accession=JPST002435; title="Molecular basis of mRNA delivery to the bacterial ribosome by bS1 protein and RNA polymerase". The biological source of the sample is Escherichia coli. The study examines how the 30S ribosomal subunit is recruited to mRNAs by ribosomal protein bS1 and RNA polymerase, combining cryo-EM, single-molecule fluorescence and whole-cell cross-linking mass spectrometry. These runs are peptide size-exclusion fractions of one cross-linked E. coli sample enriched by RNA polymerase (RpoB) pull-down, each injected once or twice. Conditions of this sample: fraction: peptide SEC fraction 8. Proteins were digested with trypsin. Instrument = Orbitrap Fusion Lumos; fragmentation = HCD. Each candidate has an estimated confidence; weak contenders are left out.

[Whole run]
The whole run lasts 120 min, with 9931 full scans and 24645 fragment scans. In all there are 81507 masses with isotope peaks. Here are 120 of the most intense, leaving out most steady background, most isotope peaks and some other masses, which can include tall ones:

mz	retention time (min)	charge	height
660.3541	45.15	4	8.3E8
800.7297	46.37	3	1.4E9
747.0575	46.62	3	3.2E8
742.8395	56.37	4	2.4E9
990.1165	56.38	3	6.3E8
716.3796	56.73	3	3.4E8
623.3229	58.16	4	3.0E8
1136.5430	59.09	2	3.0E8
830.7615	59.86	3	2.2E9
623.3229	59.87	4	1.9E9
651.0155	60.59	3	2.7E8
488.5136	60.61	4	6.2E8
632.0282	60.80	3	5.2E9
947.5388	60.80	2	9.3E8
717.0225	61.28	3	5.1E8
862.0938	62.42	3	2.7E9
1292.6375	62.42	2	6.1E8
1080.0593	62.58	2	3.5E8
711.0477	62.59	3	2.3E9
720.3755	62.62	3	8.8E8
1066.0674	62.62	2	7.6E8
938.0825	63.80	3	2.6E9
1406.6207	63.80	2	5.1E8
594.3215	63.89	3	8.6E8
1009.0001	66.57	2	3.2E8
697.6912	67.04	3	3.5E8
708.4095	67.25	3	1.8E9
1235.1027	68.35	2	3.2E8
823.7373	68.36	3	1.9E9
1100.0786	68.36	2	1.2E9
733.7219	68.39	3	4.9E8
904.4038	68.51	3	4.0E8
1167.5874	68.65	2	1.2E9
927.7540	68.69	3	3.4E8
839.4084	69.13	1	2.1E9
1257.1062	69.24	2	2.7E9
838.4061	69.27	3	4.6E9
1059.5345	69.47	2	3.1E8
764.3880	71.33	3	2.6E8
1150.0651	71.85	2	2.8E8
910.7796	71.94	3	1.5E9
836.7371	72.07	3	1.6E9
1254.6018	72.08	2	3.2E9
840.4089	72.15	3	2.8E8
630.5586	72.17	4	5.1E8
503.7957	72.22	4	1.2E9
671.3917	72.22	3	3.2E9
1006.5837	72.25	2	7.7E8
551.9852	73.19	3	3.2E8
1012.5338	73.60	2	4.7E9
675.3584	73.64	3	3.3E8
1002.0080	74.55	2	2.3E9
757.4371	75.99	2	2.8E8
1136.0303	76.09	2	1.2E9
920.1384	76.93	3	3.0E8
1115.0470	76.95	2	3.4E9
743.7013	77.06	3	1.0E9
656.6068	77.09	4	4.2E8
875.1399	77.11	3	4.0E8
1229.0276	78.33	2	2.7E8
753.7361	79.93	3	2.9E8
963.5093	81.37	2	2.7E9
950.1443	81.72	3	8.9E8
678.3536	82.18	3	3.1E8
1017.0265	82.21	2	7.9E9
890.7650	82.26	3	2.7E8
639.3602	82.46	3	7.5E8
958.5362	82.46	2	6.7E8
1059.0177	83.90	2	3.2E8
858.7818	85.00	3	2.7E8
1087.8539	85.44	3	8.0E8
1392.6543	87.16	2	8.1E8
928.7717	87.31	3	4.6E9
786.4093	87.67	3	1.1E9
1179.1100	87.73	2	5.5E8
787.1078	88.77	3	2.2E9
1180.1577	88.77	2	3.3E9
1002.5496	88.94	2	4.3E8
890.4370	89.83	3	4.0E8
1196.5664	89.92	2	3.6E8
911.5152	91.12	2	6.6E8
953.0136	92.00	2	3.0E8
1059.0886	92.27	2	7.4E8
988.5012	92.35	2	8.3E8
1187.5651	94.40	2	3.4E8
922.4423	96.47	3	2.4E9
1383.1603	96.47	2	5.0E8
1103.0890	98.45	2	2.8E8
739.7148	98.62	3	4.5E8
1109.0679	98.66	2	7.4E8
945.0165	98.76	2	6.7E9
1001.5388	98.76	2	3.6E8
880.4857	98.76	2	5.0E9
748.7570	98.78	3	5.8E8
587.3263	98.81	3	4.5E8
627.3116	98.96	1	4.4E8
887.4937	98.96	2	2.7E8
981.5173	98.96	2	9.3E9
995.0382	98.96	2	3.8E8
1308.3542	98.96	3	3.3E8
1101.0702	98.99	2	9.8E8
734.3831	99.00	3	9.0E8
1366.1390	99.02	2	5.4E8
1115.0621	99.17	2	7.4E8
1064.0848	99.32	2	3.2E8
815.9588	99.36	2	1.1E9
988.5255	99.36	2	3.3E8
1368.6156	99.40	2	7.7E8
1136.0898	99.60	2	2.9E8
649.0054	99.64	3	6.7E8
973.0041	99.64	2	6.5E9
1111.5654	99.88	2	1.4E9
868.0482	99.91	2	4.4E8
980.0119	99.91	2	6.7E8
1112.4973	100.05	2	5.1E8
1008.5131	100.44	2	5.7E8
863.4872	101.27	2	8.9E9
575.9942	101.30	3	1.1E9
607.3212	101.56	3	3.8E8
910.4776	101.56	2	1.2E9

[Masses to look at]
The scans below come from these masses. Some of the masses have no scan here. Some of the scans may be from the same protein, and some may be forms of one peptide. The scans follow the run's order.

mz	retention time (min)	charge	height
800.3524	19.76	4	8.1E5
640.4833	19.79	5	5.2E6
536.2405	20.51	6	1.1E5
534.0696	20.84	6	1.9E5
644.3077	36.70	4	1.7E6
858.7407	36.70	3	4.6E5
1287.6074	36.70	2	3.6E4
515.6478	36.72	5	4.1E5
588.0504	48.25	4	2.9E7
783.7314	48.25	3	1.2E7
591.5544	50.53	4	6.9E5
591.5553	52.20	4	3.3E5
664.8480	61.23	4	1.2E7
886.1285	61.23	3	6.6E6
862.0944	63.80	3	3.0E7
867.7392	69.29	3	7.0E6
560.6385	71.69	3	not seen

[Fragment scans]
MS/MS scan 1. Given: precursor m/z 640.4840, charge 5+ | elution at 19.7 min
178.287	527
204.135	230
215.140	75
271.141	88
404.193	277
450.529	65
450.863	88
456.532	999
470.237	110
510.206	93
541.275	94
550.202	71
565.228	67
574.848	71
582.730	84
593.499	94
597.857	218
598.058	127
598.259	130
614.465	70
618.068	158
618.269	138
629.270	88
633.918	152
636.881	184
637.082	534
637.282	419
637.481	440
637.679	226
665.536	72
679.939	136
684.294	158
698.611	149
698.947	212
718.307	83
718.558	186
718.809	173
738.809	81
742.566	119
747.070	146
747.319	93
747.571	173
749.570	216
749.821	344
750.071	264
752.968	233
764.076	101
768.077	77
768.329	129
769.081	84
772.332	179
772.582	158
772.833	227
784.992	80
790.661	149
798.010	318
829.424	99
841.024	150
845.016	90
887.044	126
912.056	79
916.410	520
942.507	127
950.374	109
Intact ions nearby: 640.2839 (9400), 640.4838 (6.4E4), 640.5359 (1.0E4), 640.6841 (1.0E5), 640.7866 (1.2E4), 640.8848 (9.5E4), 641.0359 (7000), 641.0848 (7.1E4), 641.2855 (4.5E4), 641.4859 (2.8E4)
Interpretation: LTNHSLYLYGHC(cam)AEGDC(cam)REDEHAHEGK
Confidence: 90%
Peak identities: {"y(2)": 204.135, "b(2)": 215.140, "y(5)²⁺": 271.141, "y(7)²⁺": 404.193, "y(11)³⁺": 456.532, "y(4)": 470.237, "y(5)": 541.275, "y(24)⁵⁺": 574.848, "y(16)³⁺": 633.918, "parent-H2O⁵⁺": 636.881, "parent-NH3⁵⁺": 637.082, "parent-NH3⁵⁺ isotope": 637.282, "parent-NH3⁵⁺ 2nd isotope": 637.481, "parent-NH3⁵⁺ 3rd isotope": 637.679, "y(11)²⁺": 684.294, "y(18)³⁺": 698.611, "y(18)³⁺ isotope": 698.947, "y(19)³⁺": 752.968, "y(20)³⁺": 790.661, "b(20)³⁺": 798.010, "b(7)": 829.424, "b(21)³⁺": 841.024, "y(21)³⁺": 845.016, "b(16)²⁺": 916.410, "b(8)": 942.507, "y(16)²⁺": 950.374}

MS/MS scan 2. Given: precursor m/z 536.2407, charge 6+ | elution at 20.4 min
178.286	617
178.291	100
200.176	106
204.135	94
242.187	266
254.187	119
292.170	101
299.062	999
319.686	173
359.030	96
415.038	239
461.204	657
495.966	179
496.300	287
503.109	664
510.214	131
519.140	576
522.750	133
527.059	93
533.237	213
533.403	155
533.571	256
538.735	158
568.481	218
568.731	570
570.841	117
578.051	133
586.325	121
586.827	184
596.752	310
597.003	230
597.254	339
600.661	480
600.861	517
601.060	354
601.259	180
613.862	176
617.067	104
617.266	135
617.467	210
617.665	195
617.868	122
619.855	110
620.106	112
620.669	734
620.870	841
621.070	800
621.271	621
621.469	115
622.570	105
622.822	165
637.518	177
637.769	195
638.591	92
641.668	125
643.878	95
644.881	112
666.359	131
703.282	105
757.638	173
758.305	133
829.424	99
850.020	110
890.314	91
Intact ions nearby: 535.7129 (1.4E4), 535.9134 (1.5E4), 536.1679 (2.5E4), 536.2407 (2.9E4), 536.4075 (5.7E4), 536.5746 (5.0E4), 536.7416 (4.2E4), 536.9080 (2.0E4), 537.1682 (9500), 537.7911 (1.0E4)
Interpretation: no confident match

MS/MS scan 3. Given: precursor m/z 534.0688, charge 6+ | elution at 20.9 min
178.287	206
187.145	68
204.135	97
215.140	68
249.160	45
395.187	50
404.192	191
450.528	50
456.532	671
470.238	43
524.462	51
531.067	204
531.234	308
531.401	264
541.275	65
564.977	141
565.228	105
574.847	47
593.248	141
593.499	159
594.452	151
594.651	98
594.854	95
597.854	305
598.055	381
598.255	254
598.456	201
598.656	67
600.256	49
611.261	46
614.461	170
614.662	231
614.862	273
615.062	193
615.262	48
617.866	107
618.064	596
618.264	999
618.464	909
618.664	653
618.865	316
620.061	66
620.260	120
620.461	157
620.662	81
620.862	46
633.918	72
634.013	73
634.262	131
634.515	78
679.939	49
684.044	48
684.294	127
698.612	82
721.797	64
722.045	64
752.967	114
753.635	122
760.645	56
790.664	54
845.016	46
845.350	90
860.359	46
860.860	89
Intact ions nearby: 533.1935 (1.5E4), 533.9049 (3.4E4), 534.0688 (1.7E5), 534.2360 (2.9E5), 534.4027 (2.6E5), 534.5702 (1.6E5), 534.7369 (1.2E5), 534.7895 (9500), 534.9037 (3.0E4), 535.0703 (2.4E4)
Interpretation: unassigned

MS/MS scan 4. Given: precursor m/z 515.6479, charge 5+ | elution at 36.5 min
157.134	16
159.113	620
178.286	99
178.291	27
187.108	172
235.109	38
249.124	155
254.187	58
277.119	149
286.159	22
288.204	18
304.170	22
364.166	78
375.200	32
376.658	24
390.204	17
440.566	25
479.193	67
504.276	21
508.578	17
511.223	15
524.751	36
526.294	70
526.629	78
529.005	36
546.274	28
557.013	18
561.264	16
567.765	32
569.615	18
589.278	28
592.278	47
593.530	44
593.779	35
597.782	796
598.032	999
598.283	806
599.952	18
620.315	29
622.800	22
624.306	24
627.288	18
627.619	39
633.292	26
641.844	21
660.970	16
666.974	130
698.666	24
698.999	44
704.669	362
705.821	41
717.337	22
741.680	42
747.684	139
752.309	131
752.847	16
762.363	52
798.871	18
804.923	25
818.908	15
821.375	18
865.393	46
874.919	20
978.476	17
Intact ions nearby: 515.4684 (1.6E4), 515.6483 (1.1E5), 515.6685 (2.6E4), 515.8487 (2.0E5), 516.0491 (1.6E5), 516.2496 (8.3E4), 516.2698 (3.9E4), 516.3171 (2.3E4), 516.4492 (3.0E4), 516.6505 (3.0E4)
Interpretation: SVFELTQQHHHDHLIC(cam)LDC(cam)GK
Confidence: 99%
Peak identities: {"a(2)": 159.113, "b(2)": 187.108, "y(3)": 364.166, "y(6)²⁺": 376.658, "internal FEL": 390.204, "y(4)": 479.193, "y(5)": 592.278, "y(15)³⁺": 633.292, "y(16)³⁺": 666.974, "y(17)³⁺": 704.669, "y(18)³⁺": 747.684, "y(6)": 752.309, "y(12)²⁺": 752.847, "b(13)²⁺": 798.871, "y(13)²⁺": 821.375, "y(7)": 865.393, "y(8)": 978.476}

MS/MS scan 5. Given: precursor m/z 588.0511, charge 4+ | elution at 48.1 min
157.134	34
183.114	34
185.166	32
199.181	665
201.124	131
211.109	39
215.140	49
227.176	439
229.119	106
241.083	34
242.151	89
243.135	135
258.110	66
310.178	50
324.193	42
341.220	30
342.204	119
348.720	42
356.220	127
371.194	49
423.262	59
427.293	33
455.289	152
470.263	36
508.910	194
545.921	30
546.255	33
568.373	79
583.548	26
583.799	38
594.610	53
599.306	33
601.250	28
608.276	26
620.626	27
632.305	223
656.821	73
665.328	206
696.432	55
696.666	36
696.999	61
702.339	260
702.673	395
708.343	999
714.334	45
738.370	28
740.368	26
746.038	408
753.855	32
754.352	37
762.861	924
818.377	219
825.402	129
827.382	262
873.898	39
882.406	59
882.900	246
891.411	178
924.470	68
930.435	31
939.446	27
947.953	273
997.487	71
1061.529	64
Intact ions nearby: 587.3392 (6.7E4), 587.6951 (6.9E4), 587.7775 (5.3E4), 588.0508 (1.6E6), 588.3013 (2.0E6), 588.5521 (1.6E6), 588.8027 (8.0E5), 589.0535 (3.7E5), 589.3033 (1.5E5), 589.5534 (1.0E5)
Interpretation: ILEVLQEPDNHHVSAEDLYK
Confidence: 99%
Peak identities: {"a(2)": 199.181, "internal EV-CO": 201.124, "internal EV-H2O": 211.109, "internal LE-CO": 215.140, "b(2)": 227.176, "internal EV": 229.119, "internal LQ": 242.151, "internal LE": 243.135, "internal QE": 258.110, "y(2)": 310.178, "internal LEV-H2O": 324.193, "internal VLQ": 341.220, "internal LEV": 342.204, "b(3)": 356.220, "internal LQE": 371.194, "y(3)": 423.262, "a(4)": 427.293, "b(4)": 455.289, "internal EVLQ": 470.263, "y(13)³⁺": 508.910, "b(5)": 568.373, "parent-H2O⁴⁺": 583.548, "parent-NH3⁴⁺": 583.799, "y(15)³⁺": 594.610, "internal PDNHH": 601.250, "y(16)³⁺": 632.305, "y(11)²⁺": 656.821, "y(17)³⁺": 665.328, "b(6)": 696.432, "y(18)³⁺": 708.343, "y(12)²⁺": 714.334, "y(6)": 738.370, "y(19)³⁺": 746.038, "y(13)-H2O²⁺": 753.855, "y(13)-NH3²⁺": 754.352, "y(13)²⁺": 762.861, "y(14)-H2O²⁺": 818.377, "y(7)": 825.402, "y(14)²⁺": 827.382, "y(15)-H2O²⁺": 882.406, "y(15)-NH3²⁺": 882.900, "y(15)²⁺": 891.411, "y(8)": 924.470, "y(16)-NH3²⁺": 939.446, "y(16)²⁺": 947.953, "y(17)²⁺": 997.487, "y(9)": 1061.529}

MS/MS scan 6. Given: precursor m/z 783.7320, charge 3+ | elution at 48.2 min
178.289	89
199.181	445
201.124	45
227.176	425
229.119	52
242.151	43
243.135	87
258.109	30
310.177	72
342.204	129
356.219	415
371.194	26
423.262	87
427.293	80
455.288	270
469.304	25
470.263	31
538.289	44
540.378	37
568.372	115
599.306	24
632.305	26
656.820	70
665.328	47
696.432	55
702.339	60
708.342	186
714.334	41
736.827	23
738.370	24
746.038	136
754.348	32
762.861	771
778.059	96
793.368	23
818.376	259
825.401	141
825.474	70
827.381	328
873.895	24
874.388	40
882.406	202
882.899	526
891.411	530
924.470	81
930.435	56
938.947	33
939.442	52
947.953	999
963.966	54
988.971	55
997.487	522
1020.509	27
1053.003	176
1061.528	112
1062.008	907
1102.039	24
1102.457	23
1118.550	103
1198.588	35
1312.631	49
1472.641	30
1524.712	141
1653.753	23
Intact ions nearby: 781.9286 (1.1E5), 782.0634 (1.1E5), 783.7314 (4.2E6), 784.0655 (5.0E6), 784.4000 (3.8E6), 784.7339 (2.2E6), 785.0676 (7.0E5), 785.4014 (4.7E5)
The same neutral mass as scan 5, in a different charge state and at about the same time. Recurring here: scan 5's y(13)²⁺, y(14)²⁺, y(15)²⁺, y(16)²⁺, y(17)²⁺, y(17)³⁺, y(18)³⁺ and y(19)³⁺.
Interpretation: ILEVLQEPDNHHVSAEDLYK
Confidence: 99%
Peak identities: {"a(2)": 199.181, "internal EV-CO": 201.124, "b(2)": 227.176, "internal EV": 229.119, "internal LQ": 242.151, "internal LE": 243.135, "internal QE": 258.109, "y(2)": 310.177, "internal LEV": 342.204, "b(3)": 356.219, "internal LQE": 371.194, "y(3)": 423.262, "a(4)": 427.293, "b(4)": 455.288, "internal EVLQ": 470.263, "y(4)": 538.289, "a(5)": 540.378, "b(5)": 568.372, "y(11)²⁺": 656.820, "y(17)³⁺": 665.328, "b(6)": 696.432, "y(18)³⁺": 708.342, "y(12)²⁺": 714.334, "y(6)": 738.370, "y(19)³⁺": 746.038, "y(13)-NH3²⁺": 754.348, "y(13)²⁺": 762.861, "parent-NH3³⁺": 778.059, "y(14)-H2O²⁺": 818.376, "y(7)": 825.401, "b(7)": 825.474, "y(14)²⁺": 827.381, "y(15)-H2O²⁺": 882.406, "y(15)-NH3²⁺": 882.899, "y(15)²⁺": 891.411, "y(8)": 924.470, "y(16)-H2O²⁺": 938.947, "y(16)-NH3²⁺": 939.442, "y(16)²⁺": 947.953, "b(17)²⁺": 963.966, "y(17)-NH3²⁺": 988.971, "y(17)²⁺": 997.487, "b(18)²⁺": 1020.509, "y(18)-H2O²⁺": 1053.003, "y(9)": 1061.528, "y(18)²⁺": 1062.008, "b(19)²⁺": 1102.039, "y(19)²⁺": 1118.550, "y(10)": 1198.588, "y(11)": 1312.631, "y(13)": 1524.712, "y(14)": 1653.753}

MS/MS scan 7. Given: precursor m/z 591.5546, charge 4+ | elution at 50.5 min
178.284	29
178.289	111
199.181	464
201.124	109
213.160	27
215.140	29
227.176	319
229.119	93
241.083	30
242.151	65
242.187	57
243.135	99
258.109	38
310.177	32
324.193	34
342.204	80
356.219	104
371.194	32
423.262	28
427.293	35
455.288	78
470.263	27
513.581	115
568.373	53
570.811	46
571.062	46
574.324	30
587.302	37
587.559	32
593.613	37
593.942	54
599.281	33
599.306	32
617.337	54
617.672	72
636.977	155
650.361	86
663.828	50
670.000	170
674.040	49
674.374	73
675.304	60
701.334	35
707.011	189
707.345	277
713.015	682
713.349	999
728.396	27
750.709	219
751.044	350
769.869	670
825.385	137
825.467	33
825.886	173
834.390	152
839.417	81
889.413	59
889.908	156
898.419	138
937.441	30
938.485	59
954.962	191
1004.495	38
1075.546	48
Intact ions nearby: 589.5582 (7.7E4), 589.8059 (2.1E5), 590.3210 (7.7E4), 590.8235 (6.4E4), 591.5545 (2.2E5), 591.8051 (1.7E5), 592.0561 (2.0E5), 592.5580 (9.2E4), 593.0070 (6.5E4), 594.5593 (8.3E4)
Compared with scan 5, this peptide measures about 14.01 Da heavier. The peaks in common include that scan's b(2), b(3), b(4), b(5), y(2) and y(3). Moved by the same mass, divided by the ion's charge: scan 5's y(7) to 839.417, y(8) to 938.485, y(9) to 1075.546, y(11)²⁺ to 663.828, y(13)²⁺ to 769.869.
Interpretation: ILEVLQEPDNHHVSAE(me)DLYK
Confidence: 60%
Other possibilities: ILEVLQEPDNHHVSAED(me)LYK (25%); other (15%)
Localization is not certain.
Peak identities, assuming the first: {"a(2)": 199.181, "internal EV-CO": 201.124, "internal VL": 213.160, "internal LE-CO": 215.140, "b(2)": 227.176, "internal EV": 229.119, "internal LQ": 242.151, "internal LE": 243.135, "internal QE": 258.109, "y(2)": 310.177, "internal LEV-H2O": 324.193, "internal LEV": 342.204, "b(3)": 356.219, "internal LQE": 371.194, "y(3)": 423.262, "a(4)": 427.293, "b(4)": 455.288, "internal EVLQ": 470.263, "y(13)³⁺": 513.581, "b(5)": 568.373, "parent-NH3⁴⁺": 587.302, "y(15)³⁺": 599.281, "y(16)³⁺": 636.977, "y(11)²⁺": 663.828, "y(17)³⁺": 670.000, "y(18)³⁺": 713.015, "y(18)³⁺ isotope": 713.349, "y(19)³⁺": 750.709, "y(19)³⁺ isotope": 751.044, "y(13)²⁺": 769.869, "y(14)-H2O²⁺": 825.385, "b(7)": 825.467, "y(14)-H2O²⁺ isotope": 825.886, "y(14)²⁺": 834.390, "y(7)": 839.417, "y(15)-H2O²⁺": 889.413, "y(15)-NH3²⁺": 889.908, "y(15)²⁺": 898.419, "y(8)": 938.485, "y(16)²⁺": 954.962, "y(17)²⁺": 1004.495, "y(9)": 1075.546}

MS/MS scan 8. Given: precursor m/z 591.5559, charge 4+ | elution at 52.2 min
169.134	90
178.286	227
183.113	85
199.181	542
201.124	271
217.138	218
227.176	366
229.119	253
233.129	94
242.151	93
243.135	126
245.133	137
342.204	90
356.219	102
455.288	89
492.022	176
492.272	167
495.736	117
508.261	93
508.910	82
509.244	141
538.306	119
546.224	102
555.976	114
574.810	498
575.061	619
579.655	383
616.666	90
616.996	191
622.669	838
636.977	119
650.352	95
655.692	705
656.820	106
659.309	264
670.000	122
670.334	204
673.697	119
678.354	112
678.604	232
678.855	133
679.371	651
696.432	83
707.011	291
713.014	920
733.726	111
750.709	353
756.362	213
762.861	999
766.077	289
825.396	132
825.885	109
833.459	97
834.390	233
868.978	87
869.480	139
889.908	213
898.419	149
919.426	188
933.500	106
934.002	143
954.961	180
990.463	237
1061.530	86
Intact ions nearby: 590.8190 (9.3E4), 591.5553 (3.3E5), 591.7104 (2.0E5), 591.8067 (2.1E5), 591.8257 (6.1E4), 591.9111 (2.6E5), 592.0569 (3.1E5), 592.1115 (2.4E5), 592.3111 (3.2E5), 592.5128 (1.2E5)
Compared with scan 5, this peptide measures about 14.02 Da heavier. Shared peaks include scan 5's b(3), b(4), b(6), y(7), y(9), y(11)²⁺, y(13)²⁺ and y(13)³⁺. Shifted by that mass, divided by the ion's charge: scan 5's y(14)²⁺ to 834.390, y(15)²⁺ to 898.419, y(16)²⁺ to 954.961, y(16)³⁺ to 636.977, y(17)³⁺ to 670.000.
Interpretation: ILEVLQE(me)PDNHHVSAEDLYK
Confidence: 90%
Peak identities: {"a(2)": 199.181, "b(2)": 227.176, "internal LEV": 342.204, "b(3)": 356.219, "b(4)": 455.288, "y(13)³⁺": 508.910, "y(13)³⁺ isotope": 509.244, "y(16)³⁺": 636.977, "y(11)²⁺": 656.820, "y(17)³⁺": 670.000, "y(17)³⁺ isotope": 670.334, "b(6)": 696.432, "y(18)³⁺": 713.014, "y(19)³⁺": 750.709, "y(13)²⁺": 762.861, "y(7)": 825.396, "y(14)²⁺": 834.390, "y(15)-NH3²⁺": 889.908, "y(15)²⁺": 898.419, "y(16)²⁺": 954.961, "y(9)": 1061.530}

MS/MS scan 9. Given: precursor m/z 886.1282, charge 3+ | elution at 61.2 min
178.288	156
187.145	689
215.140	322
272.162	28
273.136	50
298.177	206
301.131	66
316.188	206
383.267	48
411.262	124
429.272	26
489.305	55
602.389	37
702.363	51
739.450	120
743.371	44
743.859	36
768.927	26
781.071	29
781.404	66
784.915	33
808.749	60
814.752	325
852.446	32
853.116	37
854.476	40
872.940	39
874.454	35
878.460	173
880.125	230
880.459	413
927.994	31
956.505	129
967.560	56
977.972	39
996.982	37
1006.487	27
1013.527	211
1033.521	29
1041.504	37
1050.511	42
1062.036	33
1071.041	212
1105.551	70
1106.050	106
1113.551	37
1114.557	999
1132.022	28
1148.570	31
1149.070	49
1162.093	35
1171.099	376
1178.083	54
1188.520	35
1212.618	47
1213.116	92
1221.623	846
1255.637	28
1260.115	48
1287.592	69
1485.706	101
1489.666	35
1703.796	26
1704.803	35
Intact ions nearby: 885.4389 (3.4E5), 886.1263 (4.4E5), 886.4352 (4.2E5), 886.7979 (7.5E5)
Interpretation: TLTISDNGVGMTRDEVIDHLGTIAK
Confidence: 99%
Peak identities: {"a(2)": 187.145, "b(2)": 215.140, "internal LGT": 272.162, "b(3)-H2O": 298.177, "b(3)": 316.188, "b(4)-H2O": 411.262, "b(4)": 429.272, "y(5)": 489.305, "y(6)": 602.389, "y(7)": 739.450, "y(22)³⁺": 781.071, "y(22)³⁺ isotope": 781.404, "y(23)³⁺": 814.752, "y(24)³⁺": 852.446, "y(8)": 854.476, "y(16)²⁺": 878.460, "parent-H2O³⁺": 880.125, "parent-NH3³⁺": 880.459, "y(17)²⁺": 927.994, "y(18)²⁺": 956.505, "y(9)": 967.560, "y(19)²⁺": 1013.527, "y(20)-H2O²⁺": 1062.036, "y(20)²⁺": 1071.041, "y(21)-H2O²⁺": 1105.551, "y(21)-NH3²⁺": 1106.050, "y(21)²⁺": 1114.557, "y(22)-H2O²⁺": 1162.093, "y(22)²⁺": 1171.099, "y(23)-H2O²⁺": 1212.618, "y(23)-NH3²⁺": 1213.116, "y(23)²⁺": 1221.623, "b(24)²⁺": 1255.637}

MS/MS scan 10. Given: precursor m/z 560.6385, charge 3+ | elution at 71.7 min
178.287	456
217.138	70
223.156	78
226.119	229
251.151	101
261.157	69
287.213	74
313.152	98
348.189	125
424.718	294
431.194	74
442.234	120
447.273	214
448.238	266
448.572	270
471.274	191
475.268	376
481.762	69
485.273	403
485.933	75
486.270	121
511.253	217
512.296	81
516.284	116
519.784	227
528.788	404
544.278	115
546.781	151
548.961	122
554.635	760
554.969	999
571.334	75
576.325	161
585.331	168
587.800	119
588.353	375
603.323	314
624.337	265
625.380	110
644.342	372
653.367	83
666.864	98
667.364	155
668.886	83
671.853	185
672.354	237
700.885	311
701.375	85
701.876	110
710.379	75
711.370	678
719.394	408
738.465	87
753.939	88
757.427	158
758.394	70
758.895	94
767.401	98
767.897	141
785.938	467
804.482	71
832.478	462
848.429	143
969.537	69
Interpretation: (pyro)-QLLHLMIHSLYSNK
Confidence: 99%
Peak identities: {"internal LH-CO": 223.156, "internal LH": 251.151, "y(2)": 261.157, "y(3)": 348.189, "y(7)²⁺": 424.718, "a(4)": 447.273, "y(11)³⁺": 448.238, "y(11)³⁺ isotope": 448.572, "b(4)": 475.268, "b(8)²⁺": 485.273, "y(12)³⁺": 485.933, "y(12)³⁺ isotope": 486.270, "y(4)": 511.253, "b(9)-H2O²⁺": 519.784, "b(9)²⁺": 528.788, "y(9)²⁺": 546.781, "parent-H2O³⁺": 554.635, "parent-H2O³⁺ isotope": 554.969, "b(10)-H2O²⁺": 576.325, "b(10)²⁺": 585.331, "b(5)": 588.353, "y(10)²⁺": 603.323, "y(5)": 624.337, "b(11)²⁺": 666.864, "b(11)²⁺ isotope": 667.364, "y(11)²⁺": 671.853, "y(11)²⁺ isotope": 672.354, "b(12)²⁺": 710.379, "y(6)": 711.370, "b(6)": 719.394, "b(13)-H2O²⁺": 758.394, "b(13)-H2O²⁺ isotope": 758.895, "b(13)²⁺": 767.401, "b(13)²⁺ isotope": 767.897, "a(7)": 804.482, "b(7)": 832.478, "y(7)": 848.429, "b(8)": 969.537}

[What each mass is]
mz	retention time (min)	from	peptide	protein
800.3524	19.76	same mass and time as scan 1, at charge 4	LTNHSLYLYGHC(cam)AEGDC(cam)REDEHAHEGK	fur
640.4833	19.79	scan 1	LTNHSLYLYGHC(cam)AEGDC(cam)REDEHAHEGK	fur
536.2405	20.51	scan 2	unknown	-
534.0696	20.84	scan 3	unknown	-
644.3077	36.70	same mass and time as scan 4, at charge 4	SVFELTQQHHHDHLIC(cam)LDC(cam)GK	fur
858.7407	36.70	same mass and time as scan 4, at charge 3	SVFELTQQHHHDHLIC(cam)LDC(cam)GK	fur
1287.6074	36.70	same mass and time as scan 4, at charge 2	SVFELTQQHHHDHLIC(cam)LDC(cam)GK	fur
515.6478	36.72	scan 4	SVFELTQQHHHDHLIC(cam)LDC(cam)GK	fur
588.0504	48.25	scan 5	ILEVLQEPDNHHVSAEDLYK	fur
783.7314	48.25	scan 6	ILEVLQEPDNHHVSAEDLYK	fur
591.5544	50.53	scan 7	ILEVLQEPDNHHVSAE(me)DLYK (site uncertain)	fur
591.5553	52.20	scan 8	ILEVLQE(me)PDNHHVSAEDLYK	fur
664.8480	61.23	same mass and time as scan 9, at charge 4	TLTISDNGVGMTRDEVIDHLGTIAK	htpG
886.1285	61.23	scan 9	TLTISDNGVGMTRDEVIDHLGTIAK	htpG
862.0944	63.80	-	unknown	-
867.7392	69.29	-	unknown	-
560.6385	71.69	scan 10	(pyro)-QLLHLMIHSLYSNK	htpG

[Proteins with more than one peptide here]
- Scans 1, 4, 5, 6, 7 and 8: 3 peptides of Ferric uptake regulation protein (fur, P0A9B1). These scans cover residues 22-41, 78-98 and 122-148 of its 148 residues.
- Scans 9 and 10: 2 peptides of Chaperone protein HtpG (htpG, P0A6Z5). These scans cover residues 15-28 and 75-99 of its 624 residues.